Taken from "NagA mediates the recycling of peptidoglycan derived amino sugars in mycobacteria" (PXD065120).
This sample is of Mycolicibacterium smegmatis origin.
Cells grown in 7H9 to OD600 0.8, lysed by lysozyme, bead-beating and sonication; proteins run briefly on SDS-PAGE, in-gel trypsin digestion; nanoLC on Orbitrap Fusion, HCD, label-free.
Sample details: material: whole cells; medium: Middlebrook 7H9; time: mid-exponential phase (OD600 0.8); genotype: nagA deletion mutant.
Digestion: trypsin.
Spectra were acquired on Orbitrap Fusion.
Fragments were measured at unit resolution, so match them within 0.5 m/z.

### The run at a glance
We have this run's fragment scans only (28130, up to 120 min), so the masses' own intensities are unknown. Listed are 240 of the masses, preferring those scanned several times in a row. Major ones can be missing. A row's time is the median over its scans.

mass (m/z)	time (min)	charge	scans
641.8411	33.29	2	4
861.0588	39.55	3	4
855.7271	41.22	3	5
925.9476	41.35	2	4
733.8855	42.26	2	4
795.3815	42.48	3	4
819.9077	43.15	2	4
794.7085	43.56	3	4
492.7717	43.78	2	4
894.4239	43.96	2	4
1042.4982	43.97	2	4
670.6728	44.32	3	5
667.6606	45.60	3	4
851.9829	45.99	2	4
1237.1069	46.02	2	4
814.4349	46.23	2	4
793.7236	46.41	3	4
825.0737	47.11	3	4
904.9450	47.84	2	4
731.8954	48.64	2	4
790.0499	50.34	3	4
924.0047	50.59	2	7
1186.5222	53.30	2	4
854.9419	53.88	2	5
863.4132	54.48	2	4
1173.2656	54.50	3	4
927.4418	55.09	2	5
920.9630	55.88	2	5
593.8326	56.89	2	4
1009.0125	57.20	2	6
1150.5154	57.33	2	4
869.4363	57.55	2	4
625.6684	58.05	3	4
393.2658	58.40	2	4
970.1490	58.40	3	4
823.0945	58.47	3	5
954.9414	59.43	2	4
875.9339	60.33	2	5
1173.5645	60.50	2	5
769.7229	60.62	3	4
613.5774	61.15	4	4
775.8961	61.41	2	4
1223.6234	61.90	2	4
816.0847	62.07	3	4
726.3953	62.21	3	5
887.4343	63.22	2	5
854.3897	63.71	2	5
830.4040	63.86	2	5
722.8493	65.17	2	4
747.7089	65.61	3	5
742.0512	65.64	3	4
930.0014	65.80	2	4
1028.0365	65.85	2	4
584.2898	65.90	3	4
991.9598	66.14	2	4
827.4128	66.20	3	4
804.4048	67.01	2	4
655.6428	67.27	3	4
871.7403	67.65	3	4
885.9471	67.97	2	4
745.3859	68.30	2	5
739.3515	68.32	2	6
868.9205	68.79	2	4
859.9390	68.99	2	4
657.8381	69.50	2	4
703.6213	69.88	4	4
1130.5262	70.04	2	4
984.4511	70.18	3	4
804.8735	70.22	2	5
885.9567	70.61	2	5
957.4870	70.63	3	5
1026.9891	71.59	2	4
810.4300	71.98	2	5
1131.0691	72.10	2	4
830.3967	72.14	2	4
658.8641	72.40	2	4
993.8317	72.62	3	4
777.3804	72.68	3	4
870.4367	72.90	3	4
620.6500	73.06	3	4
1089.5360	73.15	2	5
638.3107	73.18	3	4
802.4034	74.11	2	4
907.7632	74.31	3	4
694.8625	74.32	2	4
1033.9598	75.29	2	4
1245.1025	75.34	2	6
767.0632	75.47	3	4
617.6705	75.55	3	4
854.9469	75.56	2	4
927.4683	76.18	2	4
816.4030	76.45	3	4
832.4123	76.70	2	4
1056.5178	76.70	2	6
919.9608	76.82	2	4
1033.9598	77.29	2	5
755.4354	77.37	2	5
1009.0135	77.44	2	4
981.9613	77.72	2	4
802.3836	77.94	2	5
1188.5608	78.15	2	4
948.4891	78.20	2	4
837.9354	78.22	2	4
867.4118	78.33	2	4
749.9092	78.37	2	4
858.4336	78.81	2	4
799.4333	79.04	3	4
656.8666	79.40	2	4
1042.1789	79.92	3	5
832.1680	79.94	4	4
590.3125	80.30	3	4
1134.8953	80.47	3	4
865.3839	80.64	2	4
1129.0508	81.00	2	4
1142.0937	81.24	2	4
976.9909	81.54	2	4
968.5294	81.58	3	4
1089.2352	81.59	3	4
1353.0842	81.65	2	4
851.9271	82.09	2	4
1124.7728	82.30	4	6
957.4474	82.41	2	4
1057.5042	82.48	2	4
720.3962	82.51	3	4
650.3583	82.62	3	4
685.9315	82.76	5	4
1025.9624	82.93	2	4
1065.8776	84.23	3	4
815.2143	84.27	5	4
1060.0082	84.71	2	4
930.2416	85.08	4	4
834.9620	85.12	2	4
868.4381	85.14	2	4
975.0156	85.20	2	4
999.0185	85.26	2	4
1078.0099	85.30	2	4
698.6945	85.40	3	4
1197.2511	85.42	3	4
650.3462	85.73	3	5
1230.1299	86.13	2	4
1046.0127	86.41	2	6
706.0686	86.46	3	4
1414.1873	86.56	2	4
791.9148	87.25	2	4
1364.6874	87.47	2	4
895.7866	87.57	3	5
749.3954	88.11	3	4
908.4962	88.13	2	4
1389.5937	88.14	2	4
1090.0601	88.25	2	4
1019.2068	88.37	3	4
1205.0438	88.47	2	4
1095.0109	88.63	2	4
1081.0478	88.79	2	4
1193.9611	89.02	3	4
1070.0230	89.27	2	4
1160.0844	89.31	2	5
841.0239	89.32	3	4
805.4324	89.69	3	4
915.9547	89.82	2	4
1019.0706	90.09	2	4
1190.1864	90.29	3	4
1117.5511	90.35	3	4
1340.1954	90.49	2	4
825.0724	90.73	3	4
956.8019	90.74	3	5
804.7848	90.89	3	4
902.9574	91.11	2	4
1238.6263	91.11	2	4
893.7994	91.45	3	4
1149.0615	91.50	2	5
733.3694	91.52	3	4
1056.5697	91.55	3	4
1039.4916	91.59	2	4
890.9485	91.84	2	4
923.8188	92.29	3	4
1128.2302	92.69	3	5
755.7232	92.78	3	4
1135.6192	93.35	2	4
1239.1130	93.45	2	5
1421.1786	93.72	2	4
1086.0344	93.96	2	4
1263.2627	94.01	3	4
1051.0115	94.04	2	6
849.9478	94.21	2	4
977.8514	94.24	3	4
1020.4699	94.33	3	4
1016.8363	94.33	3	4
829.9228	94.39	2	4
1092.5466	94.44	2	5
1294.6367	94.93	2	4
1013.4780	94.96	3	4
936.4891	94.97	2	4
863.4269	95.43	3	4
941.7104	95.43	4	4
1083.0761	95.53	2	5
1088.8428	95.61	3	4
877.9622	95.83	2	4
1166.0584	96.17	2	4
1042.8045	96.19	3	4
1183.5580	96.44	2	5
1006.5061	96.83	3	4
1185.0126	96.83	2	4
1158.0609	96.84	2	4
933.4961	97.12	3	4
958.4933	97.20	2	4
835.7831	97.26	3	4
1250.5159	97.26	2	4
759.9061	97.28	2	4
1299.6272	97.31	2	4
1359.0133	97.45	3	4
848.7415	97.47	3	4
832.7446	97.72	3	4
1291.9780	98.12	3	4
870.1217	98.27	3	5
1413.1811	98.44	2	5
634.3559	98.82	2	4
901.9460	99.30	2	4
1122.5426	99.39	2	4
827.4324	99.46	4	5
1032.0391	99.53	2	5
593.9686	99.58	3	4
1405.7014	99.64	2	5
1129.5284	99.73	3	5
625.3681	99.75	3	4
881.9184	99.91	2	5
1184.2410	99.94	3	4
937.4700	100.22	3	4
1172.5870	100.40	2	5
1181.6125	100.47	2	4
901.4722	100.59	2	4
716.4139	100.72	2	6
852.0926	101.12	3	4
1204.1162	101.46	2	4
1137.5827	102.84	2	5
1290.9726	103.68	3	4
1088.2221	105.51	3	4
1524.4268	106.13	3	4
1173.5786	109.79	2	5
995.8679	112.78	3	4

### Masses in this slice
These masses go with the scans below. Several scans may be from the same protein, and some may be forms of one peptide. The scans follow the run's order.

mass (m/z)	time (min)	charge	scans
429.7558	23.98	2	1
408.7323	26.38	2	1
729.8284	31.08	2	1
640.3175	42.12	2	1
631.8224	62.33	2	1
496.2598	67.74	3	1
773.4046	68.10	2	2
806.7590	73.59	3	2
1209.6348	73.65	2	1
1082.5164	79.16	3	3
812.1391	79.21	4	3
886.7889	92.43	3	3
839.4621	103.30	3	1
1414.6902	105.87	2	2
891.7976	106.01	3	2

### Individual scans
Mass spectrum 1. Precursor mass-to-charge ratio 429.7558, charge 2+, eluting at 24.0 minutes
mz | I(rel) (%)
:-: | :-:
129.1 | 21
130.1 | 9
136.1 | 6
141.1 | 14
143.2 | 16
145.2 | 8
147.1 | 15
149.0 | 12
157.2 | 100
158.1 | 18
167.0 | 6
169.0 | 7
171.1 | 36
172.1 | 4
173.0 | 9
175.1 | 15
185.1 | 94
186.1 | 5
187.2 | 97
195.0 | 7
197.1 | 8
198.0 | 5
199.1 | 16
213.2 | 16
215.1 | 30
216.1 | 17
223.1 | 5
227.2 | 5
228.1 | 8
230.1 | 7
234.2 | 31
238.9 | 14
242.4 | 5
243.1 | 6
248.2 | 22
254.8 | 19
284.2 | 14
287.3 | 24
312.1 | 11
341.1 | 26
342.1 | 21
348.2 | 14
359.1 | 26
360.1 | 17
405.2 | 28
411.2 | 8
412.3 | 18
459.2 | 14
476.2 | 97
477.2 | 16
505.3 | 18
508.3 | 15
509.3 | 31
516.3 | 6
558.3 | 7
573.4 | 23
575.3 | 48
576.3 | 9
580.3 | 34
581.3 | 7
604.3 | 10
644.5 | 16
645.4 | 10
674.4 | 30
Interpretation: ALVVAGNSK
Confidence in the match: firm
Also possible: n/a
Interpreted peaks:
mz,ion
147.1,y1
234.2,y2
348.2,y3
405.2,y4
476.2,y5
575.3,y6
674.4,y7
185.1,b2
284.2,b3
129.1,y1-H2O
459.2,y5-NH3
558.3,y6-NH3
167.0,b2-H2O
157.2,a2
477.2,y5 13C
576.3,y6 13C

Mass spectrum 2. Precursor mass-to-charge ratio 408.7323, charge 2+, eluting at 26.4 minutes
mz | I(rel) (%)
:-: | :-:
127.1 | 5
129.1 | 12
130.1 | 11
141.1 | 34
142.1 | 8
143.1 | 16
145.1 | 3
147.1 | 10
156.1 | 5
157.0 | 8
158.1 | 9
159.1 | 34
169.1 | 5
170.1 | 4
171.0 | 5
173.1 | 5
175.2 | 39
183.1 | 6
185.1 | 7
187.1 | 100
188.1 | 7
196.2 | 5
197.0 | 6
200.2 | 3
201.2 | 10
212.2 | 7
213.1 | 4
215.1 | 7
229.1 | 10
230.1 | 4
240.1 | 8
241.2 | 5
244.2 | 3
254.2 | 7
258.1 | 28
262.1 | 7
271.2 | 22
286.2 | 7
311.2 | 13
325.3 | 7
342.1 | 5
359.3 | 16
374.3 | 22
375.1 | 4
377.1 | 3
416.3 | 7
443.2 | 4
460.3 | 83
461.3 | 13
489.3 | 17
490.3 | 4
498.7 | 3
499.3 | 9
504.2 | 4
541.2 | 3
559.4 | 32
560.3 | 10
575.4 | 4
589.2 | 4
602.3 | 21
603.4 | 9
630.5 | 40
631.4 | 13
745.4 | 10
Interpretation: ADAVTAIR
Confidence in the match: firm
Also possible: n/a
Interpreted peaks:
mz,ion
175.2,y1
359.3,y3
460.3,y4
559.4,y5
630.5,y6
745.4,y7
187.1,b2
258.1,b3
158.1,y1-NH3
169.1,b2-H2O
240.1,b3-H2O
159.1,a2
271.2,y2-NH3 or y5-H2O^2
461.3,y4 13C
560.3,y5 13C
631.4,y6 13C

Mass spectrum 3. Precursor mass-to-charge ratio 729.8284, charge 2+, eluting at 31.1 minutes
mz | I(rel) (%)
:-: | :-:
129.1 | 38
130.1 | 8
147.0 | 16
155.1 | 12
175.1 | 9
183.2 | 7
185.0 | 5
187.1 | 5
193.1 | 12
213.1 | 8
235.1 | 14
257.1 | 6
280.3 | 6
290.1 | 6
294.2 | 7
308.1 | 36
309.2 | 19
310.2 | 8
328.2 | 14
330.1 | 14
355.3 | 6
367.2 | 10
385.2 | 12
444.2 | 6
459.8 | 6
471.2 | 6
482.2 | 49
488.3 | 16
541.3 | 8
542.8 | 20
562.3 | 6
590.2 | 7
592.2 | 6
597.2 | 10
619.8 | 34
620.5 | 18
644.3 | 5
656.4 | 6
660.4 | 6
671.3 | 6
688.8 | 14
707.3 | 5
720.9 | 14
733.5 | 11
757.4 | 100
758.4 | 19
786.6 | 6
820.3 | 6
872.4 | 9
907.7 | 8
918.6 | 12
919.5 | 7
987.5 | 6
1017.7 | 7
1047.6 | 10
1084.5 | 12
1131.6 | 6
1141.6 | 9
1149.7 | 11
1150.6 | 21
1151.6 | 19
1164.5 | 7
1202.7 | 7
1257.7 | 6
Interpretation: GYPGPDDPATPSER
Confidence in the match: firm
Also possible: n/a
Interpreted peaks:
mz,ion
175.1,y1
488.3,y4
660.4,y6
757.4,y7
872.4,y8
987.5,y9
1084.5,y10
542.8,y10^2
1141.6,y11
619.8,y12^2
471.2,y4-NH3
193.1,a2
290.1,a3
444.2,a5
720.9,precursor-H2O^2
758.4,y7 13C

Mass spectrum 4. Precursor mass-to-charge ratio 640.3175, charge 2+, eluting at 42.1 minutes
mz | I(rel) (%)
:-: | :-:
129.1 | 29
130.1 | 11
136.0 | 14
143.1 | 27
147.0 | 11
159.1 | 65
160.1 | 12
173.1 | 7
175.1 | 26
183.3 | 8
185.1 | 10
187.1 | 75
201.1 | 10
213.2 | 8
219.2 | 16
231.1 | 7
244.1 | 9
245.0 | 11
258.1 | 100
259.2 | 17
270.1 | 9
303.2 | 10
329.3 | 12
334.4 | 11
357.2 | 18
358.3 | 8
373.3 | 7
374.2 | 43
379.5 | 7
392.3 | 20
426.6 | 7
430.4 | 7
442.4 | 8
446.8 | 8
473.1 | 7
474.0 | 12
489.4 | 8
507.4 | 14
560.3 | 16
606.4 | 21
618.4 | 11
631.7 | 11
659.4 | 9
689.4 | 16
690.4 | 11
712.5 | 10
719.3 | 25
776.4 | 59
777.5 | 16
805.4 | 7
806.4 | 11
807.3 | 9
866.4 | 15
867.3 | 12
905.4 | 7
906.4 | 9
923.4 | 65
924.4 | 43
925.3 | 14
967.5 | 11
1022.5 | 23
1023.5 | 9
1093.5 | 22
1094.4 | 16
Interpretation: SVAVFSEADAGAR
Confidence in the match: firm
Also possible: n/a
Interpreted peaks:
mz,ion
175.1,y1
303.2,y3
374.2,y4
489.4,y5
560.3,y6
689.4,y7
776.4,y8
923.4,y9
1022.5,y10
1093.5,y11
187.1,b2
258.1,b3
357.2,b4
906.4,b9
905.4,y9-H2O
159.1,a2
329.3,a4
777.5,y8 13C
924.4,y9 13C
1023.5,y10 13C
1094.4,y11 13C

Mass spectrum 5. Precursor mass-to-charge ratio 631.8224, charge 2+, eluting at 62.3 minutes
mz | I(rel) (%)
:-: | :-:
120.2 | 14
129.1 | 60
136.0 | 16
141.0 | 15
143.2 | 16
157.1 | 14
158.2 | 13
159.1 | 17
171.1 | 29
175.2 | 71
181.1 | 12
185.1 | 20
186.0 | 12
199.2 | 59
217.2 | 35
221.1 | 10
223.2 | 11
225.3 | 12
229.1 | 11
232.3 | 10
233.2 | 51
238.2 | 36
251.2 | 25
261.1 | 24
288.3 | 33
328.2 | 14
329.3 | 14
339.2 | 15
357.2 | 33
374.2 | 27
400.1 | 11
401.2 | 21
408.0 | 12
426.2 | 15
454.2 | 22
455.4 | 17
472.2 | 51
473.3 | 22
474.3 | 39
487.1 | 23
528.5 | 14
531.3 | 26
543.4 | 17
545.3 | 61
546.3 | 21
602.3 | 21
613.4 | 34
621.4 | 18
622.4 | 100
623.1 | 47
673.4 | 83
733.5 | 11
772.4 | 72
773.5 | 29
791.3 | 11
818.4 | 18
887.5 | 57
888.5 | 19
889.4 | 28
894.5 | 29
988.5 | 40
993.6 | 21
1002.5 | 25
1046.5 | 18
Interpretation: FLLADDDVAAGR
Confidence in the match: firm
Also possible: n/a
Interpreted peaks:
mz,ion
175.2,y1
473.3,y5
818.4,y8
1002.5,y10
261.1,b2
157.1,y1-H2O
772.4,b7-H2O
233.2,a2
374.2,y4 or b3
889.4,y9 or b8
622.4,precursor-H2O^2
773.5,b7-H2O 13C

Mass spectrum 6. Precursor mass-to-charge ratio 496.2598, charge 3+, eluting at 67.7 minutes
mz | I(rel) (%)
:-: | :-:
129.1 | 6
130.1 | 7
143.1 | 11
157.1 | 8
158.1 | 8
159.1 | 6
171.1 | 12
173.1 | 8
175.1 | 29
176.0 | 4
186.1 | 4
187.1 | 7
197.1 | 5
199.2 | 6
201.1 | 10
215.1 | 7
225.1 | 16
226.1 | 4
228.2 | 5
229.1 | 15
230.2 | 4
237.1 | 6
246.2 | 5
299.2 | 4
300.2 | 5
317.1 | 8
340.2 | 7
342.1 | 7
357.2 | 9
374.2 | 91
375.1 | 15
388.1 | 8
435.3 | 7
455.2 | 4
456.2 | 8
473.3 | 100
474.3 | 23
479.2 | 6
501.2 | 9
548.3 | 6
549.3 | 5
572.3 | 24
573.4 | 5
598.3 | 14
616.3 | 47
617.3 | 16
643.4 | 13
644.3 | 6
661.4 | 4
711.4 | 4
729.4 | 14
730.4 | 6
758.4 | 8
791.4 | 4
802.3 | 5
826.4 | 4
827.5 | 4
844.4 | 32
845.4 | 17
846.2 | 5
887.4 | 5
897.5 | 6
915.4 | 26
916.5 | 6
Interpretation: HSYLDIDAVVGAAR
Confidence in the match: firm
Also possible: n/a
Interpreted peaks:
mz,ion
175.1,y1
246.2,y2
317.1,y3
374.2,y4
473.3,y5
572.3,y6
643.4,y7
758.4,y8
225.1,b2
388.1,b3
501.2,b4
616.3,b5
729.4,b6
844.4,b7
915.4,b8
157.1,y1-H2O
158.1,y1-NH3
228.2,y2-H2O
229.1,y2-NH3
299.2,y3-H2O
300.2,y3-NH3
357.2,y4-NH3
456.2,y5-NH3
598.3,b5-H2O
711.4,b6-H2O
826.4,b7-H2O
197.1,a2
375.1,y4 13C
474.3,y5 13C
573.4,y6 13C
617.3,b5 13C
644.3,y7 13C
730.4,b6 13C
845.4,b7 13C
916.5,b8 13C

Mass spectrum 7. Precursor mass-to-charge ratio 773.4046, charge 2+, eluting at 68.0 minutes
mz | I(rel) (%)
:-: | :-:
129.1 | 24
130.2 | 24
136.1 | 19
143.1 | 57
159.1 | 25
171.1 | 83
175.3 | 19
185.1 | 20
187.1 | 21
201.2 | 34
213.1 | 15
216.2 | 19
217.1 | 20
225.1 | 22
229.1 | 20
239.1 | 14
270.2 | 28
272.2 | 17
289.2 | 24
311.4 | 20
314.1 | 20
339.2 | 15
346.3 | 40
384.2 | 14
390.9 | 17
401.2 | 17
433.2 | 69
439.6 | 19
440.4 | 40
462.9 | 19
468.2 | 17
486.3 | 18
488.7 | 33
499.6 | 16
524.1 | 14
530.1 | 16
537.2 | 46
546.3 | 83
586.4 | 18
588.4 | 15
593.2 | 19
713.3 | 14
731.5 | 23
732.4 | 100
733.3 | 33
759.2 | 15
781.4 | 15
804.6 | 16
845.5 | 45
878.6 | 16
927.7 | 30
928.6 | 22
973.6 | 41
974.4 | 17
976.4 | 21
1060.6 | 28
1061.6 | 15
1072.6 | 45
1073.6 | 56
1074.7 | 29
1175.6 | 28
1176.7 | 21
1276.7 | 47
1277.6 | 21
Interpretation: VAVTDSQIWLSGGGR
Confidence in the match: firm
Also possible: n/a
Interpreted peaks:
mz,ion
175.3,y1
289.2,y3
346.3,y4
433.2,y5
546.3,y6
732.4,y7
845.5,y8
973.6,y9
1060.6,y10
1175.6,y11
588.4,y11^2
1276.7,y12
171.1,b2
270.2,b3
486.3,b5
272.2,y3-NH3
468.2,b5-H2O
143.1,a2
159.1,W immonium
733.3,y7 13C
974.4,y9 13C
1061.6,y10 13C
1176.7,y11 13C
1277.6,y12 13C

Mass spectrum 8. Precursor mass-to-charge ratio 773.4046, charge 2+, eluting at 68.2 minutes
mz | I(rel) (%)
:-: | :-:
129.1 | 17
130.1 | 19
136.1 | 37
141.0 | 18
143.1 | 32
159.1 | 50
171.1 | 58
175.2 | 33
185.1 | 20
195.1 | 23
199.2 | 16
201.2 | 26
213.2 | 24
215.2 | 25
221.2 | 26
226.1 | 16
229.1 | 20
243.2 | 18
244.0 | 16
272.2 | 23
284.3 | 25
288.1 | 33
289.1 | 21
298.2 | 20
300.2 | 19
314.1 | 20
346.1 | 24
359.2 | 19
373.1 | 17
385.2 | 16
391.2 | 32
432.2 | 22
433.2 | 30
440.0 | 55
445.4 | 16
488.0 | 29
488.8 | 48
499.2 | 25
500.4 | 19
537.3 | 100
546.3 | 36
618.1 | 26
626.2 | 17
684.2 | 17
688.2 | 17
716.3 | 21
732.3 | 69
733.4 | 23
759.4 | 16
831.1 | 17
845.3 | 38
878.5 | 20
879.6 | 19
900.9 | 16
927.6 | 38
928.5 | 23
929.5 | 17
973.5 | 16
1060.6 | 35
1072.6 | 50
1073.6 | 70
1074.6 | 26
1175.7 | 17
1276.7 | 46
Same precursor as scan 7 and at about the same time. Recurring here: that scan's y5, y6, y7, y8, y9, y10, y11 and y12.
Interpretation: VAVTDSQIWLSGGGR
Confidence in the match: firm
Also possible: n/a
Interpreted peaks:
mz,ion
175.2,y1
346.1,y4
433.2,y5
546.3,y6
732.3,y7
845.3,y8
973.5,y9
1060.6,y10
1175.7,y11
1276.7,y12
171.1,b2
215.2,y2-NH3
272.2,y3-NH3
143.1,a2
159.1,W immonium
733.4,y7 13C

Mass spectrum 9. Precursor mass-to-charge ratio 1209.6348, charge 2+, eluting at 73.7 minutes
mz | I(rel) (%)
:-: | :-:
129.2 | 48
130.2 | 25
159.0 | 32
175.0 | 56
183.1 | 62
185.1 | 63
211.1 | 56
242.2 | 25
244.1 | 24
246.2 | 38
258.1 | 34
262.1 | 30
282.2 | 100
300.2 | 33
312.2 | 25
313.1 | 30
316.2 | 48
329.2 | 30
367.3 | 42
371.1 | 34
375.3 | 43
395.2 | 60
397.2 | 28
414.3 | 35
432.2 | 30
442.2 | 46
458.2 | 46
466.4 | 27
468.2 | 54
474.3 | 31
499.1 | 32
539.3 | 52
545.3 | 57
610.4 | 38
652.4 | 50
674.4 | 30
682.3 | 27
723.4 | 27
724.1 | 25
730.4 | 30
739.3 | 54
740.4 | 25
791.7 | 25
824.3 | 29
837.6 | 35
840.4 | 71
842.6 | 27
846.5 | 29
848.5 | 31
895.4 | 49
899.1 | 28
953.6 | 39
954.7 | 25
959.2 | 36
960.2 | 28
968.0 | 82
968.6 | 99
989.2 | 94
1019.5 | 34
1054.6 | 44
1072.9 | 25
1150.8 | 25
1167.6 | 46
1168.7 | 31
Interpretation: IAAGEPLAIGQDDITLTGHAVEAR
Confidence in the match: firm
Also possible: n/a
Interpreted peaks:
mz,ion
175.0,y1
246.2,y2
375.3,y3
474.3,y4
545.3,y5
682.3,y6
739.3,y7
840.4,y8
953.6,y9
1054.6,y10
1167.6,y11
848.5,y16^2
989.2,y19^2
185.1,b2
313.1,b4
442.2,b5
539.3,b6
652.4,b7
723.4,b8
740.4,y7 13C
954.7,y9 13C
1168.7,y11 13C

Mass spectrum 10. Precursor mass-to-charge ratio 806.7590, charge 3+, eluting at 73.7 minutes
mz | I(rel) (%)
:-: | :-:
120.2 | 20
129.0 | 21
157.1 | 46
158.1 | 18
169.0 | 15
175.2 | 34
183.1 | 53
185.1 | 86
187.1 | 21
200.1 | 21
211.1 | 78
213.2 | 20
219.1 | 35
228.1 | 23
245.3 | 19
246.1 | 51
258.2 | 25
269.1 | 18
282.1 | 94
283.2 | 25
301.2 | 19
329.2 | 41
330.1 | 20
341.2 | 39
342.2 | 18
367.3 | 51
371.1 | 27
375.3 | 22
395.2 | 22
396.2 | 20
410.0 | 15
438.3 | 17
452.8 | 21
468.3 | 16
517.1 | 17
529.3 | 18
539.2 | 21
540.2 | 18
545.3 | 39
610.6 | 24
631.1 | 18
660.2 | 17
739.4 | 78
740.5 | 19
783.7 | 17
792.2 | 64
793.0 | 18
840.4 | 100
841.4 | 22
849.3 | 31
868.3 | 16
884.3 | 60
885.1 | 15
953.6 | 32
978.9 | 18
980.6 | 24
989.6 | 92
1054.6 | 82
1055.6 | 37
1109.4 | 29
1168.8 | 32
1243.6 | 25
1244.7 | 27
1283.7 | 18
The same neutral mass as scan 9, in a different charge state and at about the same time. The peaks in common include scan 9's y1, y2, y3, y5, y7, y8, y9 and y10.
Interpretation: IAAGEPLAIGQDDITLTGHAVEAR
Confidence in the match: firm
Also possible: n/a
Interpreted peaks:
mz,ion
175.2,y1
246.1,y2
375.3,y3
545.3,y5
739.4,y7
840.4,y8
953.6,y9
1054.6,y10
792.2,y15^2
884.3,y17^2
185.1,b2
539.2,b6
157.1,a2 or y1-H2O
228.1,y2-H2O or a3
740.5,y7 13C
841.4,y8 13C
1055.6,y10 13C

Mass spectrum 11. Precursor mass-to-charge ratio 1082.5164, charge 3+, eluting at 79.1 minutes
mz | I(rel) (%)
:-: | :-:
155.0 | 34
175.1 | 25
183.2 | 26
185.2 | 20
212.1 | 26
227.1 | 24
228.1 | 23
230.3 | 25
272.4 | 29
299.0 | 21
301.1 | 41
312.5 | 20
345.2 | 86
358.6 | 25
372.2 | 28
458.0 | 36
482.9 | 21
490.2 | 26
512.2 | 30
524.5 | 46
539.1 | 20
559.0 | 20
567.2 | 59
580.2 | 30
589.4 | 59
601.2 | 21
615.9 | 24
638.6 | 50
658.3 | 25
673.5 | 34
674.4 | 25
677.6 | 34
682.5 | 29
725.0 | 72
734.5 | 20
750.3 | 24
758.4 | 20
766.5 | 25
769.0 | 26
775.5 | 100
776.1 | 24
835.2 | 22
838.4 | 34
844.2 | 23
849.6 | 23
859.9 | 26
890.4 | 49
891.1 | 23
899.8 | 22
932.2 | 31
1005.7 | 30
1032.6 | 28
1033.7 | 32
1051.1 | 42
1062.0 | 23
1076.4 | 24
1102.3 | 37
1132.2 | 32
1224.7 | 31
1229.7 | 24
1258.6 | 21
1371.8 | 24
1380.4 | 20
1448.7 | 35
Interpretation: ASAAVEHGDTHTVSADFTPGSDTFAVTLDGLR
Confidence in the match: good
Also possible: n/a
Interpreted peaks:
mz,ion
175.1,y1
345.2,y3
1448.7,y14
725.0,y14^2
230.3,b3
301.1,b4
838.4,b9
1076.4,b11
539.1,b11^2
589.4,b12^2
682.5,b14^2
775.5,b16^2
899.8,b18^2
212.1,b3-H2O
1258.6,b13-H2O
890.4,b18-H2O^2
372.2,a5

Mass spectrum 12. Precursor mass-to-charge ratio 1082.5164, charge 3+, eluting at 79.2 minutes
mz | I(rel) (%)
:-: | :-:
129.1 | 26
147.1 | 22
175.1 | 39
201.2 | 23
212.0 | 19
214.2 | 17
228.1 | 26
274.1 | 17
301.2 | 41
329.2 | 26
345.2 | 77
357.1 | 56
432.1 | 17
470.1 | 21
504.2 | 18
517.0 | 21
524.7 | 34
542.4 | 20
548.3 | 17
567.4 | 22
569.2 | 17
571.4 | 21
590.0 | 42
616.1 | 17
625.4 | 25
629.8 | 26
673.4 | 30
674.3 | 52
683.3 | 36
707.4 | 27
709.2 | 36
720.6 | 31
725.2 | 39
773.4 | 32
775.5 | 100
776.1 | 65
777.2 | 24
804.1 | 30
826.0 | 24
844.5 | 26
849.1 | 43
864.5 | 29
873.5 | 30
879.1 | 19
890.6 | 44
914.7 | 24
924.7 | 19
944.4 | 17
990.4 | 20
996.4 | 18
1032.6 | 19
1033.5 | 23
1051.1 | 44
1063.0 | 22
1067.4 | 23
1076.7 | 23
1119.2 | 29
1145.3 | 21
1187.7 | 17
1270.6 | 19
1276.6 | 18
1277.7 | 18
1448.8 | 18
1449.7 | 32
Same precursor as scan 11 and at about the same time. Shared peaks include scan 11's b4, b16^2, y1, y3 and y14.
Interpretation: ASAAVEHGDTHTVSADFTPGSDTFAVTLDGLR
Confidence in the match: good
Also possible: n/a
Interpreted peaks:
mz,ion
175.1,y1
345.2,y3
674.3,y6
773.4,y7
844.5,y8
1448.8,y14
301.2,b4
470.1,b10^2
1276.6,b13
775.5,b16^2
890.6,b18-H2O^2
1119.2,b23-H2O^2
849.1,y16^2 or b17^2
1277.7,y12-NH3 or b26-H2O^2

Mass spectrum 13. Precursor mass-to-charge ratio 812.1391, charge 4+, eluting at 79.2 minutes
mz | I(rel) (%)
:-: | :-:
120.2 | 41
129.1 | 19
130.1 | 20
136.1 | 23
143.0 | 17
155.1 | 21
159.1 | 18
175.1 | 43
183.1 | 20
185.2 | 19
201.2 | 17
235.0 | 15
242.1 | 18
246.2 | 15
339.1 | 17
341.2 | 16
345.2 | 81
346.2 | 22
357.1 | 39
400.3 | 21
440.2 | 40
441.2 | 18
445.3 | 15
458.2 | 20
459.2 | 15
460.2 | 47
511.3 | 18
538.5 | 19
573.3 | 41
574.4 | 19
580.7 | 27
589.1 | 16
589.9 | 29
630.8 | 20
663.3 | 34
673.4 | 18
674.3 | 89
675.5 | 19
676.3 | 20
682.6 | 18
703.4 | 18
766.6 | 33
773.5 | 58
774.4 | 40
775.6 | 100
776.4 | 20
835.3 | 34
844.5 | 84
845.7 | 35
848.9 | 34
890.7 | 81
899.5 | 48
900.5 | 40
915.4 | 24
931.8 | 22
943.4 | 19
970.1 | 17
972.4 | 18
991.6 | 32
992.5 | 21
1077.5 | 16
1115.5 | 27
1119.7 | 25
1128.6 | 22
Same neutral mass as scan 11, in a different charge state and at about the same time. Recurring here: scan 11's b18^2, y1 and y3.
Interpretation: ASAAVEHGDTHTVSADFTPGSDTFAVTLDGLR
Confidence in the match: firm
Also possible: n/a
Interpreted peaks:
mz,ion
175.1,y1
345.2,y3
460.2,y4
573.3,y5
674.3,y6
773.5,y7
844.5,y8
991.6,y9
676.3,y13^2
159.1,b2
400.3,b5
899.5,b18^2
1077.5,b22^2
511.3,b6-H2O
775.6,b16^2 or y15^2
848.9,y16^2 or b17^2
120.2,F immonium
574.4,y5 13C
675.5,y6 13C
845.7,y8 13C
992.5,y9 13C

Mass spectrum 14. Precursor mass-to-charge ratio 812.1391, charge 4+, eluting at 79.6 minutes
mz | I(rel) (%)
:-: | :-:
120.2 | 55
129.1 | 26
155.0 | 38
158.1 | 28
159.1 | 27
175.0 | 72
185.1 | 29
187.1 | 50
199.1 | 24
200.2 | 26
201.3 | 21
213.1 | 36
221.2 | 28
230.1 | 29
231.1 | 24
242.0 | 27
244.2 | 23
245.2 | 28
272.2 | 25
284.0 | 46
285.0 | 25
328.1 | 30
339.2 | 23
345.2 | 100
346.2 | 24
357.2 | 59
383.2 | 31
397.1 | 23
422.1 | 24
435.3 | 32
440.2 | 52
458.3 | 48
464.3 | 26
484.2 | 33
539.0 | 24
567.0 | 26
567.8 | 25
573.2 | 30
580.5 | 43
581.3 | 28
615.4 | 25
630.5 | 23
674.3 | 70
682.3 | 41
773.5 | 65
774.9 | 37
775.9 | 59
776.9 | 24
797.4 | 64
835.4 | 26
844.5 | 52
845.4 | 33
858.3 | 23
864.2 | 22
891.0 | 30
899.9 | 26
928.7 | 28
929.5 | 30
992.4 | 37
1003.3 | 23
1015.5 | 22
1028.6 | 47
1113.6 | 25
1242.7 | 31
The same precursor as scan 13 and at about the same time. The peaks in common include that scan's b18^2, y1, y3, y6, y7 and y8.
Interpretation: ASAAVEHGDTHTVSADFTPGSDTFAVTLDGLR
Confidence in the match: good
Also possible: n/a
Interpreted peaks:
mz,ion
175.0,y1
345.2,y3
674.3,y6
773.5,y7
844.5,y8
230.1,b3
539.0,b11^2
682.3,b14^2
899.9,b18^2
858.3,b26^3
929.5,b28^3
158.1,y1-NH3
328.1,y3-NH3
120.2,F immonium
845.4,y8 13C

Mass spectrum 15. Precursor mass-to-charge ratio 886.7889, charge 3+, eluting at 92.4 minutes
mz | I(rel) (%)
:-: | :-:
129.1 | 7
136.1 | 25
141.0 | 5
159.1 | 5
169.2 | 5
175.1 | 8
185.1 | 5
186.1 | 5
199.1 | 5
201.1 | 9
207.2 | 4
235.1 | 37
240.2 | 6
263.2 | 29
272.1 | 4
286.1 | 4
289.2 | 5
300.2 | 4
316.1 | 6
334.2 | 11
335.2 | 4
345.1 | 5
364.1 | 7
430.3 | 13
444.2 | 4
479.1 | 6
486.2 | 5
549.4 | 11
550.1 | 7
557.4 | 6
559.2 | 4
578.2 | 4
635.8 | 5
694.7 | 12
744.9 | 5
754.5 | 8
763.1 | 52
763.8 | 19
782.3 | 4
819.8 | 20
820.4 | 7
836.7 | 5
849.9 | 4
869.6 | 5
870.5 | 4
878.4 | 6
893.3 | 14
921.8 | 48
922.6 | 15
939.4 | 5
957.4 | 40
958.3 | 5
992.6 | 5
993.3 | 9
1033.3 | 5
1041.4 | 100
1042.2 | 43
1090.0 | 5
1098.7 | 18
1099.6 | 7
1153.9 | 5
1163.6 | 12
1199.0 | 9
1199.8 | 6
Interpretation: VYAEDPAAGFLPTGGDVLGLREPTGR
Confidence in the match: firm
Also possible: n/a
Interpreted peaks:
mz,ion
175.1,y1
430.3,y4
559.2,y5
549.4,y10^2
763.1,y15^2
819.8,y16^2
893.3,y17^2
921.8,y18^2
957.4,y19^2
992.6,y20^2
1041.4,y21^2
694.7,y21^3
1098.7,y22^2
1199.0,y24^2
263.2,b2
334.2,b3
578.2,b5
235.1,a2
1163.6,b23^2 or y23^2
136.1,Y immonium

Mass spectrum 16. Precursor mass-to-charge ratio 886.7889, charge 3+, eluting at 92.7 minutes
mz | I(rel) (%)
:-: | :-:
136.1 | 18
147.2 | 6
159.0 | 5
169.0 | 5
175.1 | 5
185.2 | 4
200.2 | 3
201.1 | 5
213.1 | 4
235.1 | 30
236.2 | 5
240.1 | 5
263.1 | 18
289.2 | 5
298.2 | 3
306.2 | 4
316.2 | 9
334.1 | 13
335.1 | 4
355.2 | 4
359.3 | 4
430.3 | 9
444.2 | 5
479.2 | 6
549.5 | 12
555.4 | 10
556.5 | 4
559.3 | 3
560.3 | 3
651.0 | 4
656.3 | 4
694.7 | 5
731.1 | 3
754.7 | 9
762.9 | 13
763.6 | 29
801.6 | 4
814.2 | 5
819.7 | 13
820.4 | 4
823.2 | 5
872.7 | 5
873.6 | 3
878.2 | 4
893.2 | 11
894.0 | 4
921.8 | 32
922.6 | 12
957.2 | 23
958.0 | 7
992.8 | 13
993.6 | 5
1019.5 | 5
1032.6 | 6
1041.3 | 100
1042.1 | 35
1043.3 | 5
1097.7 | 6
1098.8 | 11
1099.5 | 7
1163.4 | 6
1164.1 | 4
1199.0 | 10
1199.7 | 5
The same precursor as scan 15 and at about the same time. The peaks in common include that scan's y16^2, y17^2, y18^2, y19^2, y20^2, y21^2, y22^2 and y24^2.
Interpretation: VYAEDPAAGFLPTGGDVLGLREPTGR
Confidence in the match: firm
Also possible: n/a
Interpreted peaks:
mz,ion
175.1,y1
430.3,y4
559.3,y5
1097.7,y10
549.5,y10^2
762.9,y15^2
819.7,y16^2
893.2,y17^2
921.8,y18^2
957.2,y19^2
992.8,y20^2
1041.3,y21^2
1098.8,y22^2
1199.0,y24^2
263.1,b2
334.1,b3
560.3,b5-H2O
235.1,a2
306.2,a3
316.2,b3-H2O or y3-NH3
136.1,Y immonium

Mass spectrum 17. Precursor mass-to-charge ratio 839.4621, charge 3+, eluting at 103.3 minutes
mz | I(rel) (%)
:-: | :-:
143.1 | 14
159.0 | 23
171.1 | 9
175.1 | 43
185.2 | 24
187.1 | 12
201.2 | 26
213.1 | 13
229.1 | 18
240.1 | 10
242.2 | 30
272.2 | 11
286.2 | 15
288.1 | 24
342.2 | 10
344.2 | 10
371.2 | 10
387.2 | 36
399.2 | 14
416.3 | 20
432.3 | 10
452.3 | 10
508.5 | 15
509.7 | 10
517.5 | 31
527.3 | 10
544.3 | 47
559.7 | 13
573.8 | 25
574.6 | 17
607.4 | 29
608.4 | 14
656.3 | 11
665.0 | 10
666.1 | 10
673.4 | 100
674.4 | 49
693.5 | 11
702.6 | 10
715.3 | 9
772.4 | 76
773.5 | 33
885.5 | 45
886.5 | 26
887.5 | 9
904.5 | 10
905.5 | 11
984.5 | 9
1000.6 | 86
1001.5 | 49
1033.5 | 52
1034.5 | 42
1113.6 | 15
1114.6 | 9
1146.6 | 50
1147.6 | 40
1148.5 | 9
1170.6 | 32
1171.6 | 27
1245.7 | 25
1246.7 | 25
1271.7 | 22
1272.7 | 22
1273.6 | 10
Interpretation: LQVEHPVTELVTGIDLVEQQIR
Confidence in the match: firm
Also possible: n/a
Interpreted peaks:
mz,ion
175.1,y1
288.1,y2
416.3,y3
544.3,y4
673.4,y5
772.4,y6
387.2,y6^2
885.5,y7
1000.6,y8
1113.6,y9
1170.6,y10
1271.7,y11
242.2,b2
607.4,b5
904.5,b8
1033.5,b9
517.5,b9^2
1146.6,b10
573.8,b10^2
1245.7,b11
702.6,b13^2
399.2,y3-NH3
527.3,y4-NH3
656.3,y5-NH3
452.3,b4-H2O
665.0,b12-H2O^2
693.5,b13-H2O^2
608.4,b5 13C
674.4,y5 13C
773.5,y6 13C
1001.5,y8 13C
1034.5,b9 13C
1114.6,y9 13C
1147.6,b10 13C

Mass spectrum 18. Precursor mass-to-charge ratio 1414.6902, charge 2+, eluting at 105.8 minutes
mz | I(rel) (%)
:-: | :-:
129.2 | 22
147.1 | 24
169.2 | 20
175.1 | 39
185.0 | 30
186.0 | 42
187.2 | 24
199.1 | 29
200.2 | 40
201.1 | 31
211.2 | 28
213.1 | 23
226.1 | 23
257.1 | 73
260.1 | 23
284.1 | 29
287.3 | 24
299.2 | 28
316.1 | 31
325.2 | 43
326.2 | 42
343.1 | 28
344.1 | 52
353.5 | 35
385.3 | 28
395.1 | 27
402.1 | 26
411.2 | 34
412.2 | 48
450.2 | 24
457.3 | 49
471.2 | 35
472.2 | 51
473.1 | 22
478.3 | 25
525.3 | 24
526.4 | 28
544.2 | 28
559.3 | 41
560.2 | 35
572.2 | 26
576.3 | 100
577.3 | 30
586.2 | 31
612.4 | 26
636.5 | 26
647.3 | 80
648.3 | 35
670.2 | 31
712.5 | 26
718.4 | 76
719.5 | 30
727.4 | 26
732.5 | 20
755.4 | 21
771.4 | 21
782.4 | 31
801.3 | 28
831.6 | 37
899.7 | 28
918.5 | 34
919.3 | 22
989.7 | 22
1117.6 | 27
Interpretation: ANALSPDMQAAINDALDQASLAAGSGEVK
Confidence in the match: good
Also possible: n/a
Interpreted peaks:
mz,ion
147.1,y1
576.3,y6
647.3,y7
718.4,y8
831.6,y9
918.5,y10
989.7,y11
1117.6,y12
186.0,b2
257.1,b3
457.3,b5
129.2,y1-H2O
169.2,b2-NH3
782.4,b8-H2O
526.4,a6
577.3,y6 13C
648.3,y7 13C
719.5,y8 13C

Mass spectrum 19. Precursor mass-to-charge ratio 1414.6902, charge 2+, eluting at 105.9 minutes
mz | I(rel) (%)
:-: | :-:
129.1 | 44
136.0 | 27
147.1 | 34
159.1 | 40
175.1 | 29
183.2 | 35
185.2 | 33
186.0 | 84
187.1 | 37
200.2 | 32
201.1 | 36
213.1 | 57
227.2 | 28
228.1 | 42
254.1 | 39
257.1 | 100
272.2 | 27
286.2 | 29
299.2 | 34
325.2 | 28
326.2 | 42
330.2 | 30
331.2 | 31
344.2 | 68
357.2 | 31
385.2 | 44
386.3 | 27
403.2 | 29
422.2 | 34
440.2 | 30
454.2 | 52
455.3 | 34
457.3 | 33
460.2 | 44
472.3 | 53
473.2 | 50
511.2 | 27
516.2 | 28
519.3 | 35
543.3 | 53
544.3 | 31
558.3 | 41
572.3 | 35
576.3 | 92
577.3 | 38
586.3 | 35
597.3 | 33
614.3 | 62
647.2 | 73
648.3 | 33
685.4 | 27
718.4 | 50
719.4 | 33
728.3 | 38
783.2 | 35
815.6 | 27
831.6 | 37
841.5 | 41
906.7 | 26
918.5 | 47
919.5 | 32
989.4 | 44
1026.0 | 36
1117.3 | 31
Same precursor as scan 18 and at about the same time. Recurring here: that scan's b5, y1, y6, y7, y8, y9, y10 and y11.
Interpretation: ANALSPDMQAAINDALDQASLAAGSGEVK
Confidence in the match: good
Also possible: n/a
Interpreted peaks:
mz,ion
147.1,y1
519.3,y5
576.3,y6
647.2,y7
718.4,y8
831.6,y9
918.5,y10
989.4,y11
186.0,b2
257.1,b3
457.3,b5
129.1,y1-H2O
906.7,y19-H2O^2
440.2,b5-NH3
577.3,y6 13C
648.3,y7 13C
919.5,y10 13C

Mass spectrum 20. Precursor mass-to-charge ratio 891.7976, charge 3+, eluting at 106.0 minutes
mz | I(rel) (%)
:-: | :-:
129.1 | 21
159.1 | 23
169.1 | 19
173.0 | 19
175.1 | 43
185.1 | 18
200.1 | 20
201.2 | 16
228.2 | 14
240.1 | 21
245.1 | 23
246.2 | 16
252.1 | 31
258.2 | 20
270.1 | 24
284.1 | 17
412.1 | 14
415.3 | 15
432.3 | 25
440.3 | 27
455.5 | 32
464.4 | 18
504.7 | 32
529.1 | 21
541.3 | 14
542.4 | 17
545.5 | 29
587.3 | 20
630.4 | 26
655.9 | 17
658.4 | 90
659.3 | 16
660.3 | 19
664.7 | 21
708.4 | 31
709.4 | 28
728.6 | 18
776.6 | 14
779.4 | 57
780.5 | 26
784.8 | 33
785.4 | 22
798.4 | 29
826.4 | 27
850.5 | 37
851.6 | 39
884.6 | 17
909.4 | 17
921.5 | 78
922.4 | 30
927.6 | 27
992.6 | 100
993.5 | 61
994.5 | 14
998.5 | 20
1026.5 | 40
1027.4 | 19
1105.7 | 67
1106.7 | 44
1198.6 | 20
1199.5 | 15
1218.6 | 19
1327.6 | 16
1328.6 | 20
Interpretation: RAPDFAPATVGDEQLIAAAAYLWAR
Confidence in the match: firm
Also possible: n/a
Interpreted peaks:
mz,ion
175.1,y1
246.2,y2
432.3,y3
545.5,y4
708.4,y5
779.4,y6
850.5,y7
921.5,y8
992.6,y9
1105.7,y10
1218.6,y11
228.2,b2
440.3,b4
587.3,b5
658.4,b6
826.4,b8
927.6,b9
464.4,b9^2
1026.5,b10
542.4,b11^2
1198.6,b12
1327.6,b13
728.6,b14^2
784.8,b15^2
129.1,a1
200.1,a2
630.4,a6
798.4,a8
159.1,W immonium
659.3,b6 13C
780.5,y6 13C
922.4,y8 13C
993.5,y9 13C
1027.4,b10 13C
1106.7,y10 13C
1199.5,b12 13C

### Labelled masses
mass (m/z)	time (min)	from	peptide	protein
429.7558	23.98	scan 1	ALVVAGNSK	echA3
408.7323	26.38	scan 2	ADAVTAIR	echA3
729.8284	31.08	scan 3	GYPGPDDPATPSER	Isochorismatase hydrolase (I7FGE6)
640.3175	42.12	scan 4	SVAVFSEADAGAR	biotin carboxylase (A0R1D8)
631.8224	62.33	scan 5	FLLADDDVAAGR	biotin carboxylase (A0R1D8)
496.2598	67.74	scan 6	HSYLDIDAVVGAAR	biotin carboxylase (A0R1D8)
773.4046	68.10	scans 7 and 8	VAVTDSQIWLSGGGR	biotin carboxylase (A0R1D8)
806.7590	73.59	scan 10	IAAGEPLAIGQDDITLTGHAVEAR	biotin carboxylase (A0R1D8)
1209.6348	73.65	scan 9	IAAGEPLAIGQDDITLTGHAVEAR	biotin carboxylase (A0R1D8)
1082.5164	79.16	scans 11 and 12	ASAAVEHGDTHTVSADFTPGSDTFAVTLDGLR	biotin carboxylase (A0R1D8)
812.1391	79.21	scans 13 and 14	ASAAVEHGDTHTVSADFTPGSDTFAVTLDGLR	biotin carboxylase (A0R1D8)
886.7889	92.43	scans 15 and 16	VYAEDPAAGFLPTGGDVLGLREPTGR	biotin carboxylase (A0R1D8)
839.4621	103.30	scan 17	LQVEHPVTELVTGIDLVEQQIR	biotin carboxylase (A0R1D8)
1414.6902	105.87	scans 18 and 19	ANALSPDMQAAINDALDQASLAAGSGEVK	echA3
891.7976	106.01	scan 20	RAPDFAPATVGDEQLIAAAAYLWAR	biotin carboxylase (A0R1D8)

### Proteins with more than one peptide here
- Scans 1, 2, 18 and 19: 3 peptides of Enoyl-CoA hydratase EchA3 (echA3, I7G5A7). These scans cover residues 23-60 and 216-223 of its 235 residues.
- Scans 4, 5, 6, 7, 8, 9, 10, 11, 12, 13, 14, 15, 16, 17 and 20: 9 peptides of biotin carboxylase (MSMEG_4716, A0R1D8). These scans cover residues 34-46, 64-77, 301-372, 432-443, 452-476, 522-553 and 558-572 of its 669 residues.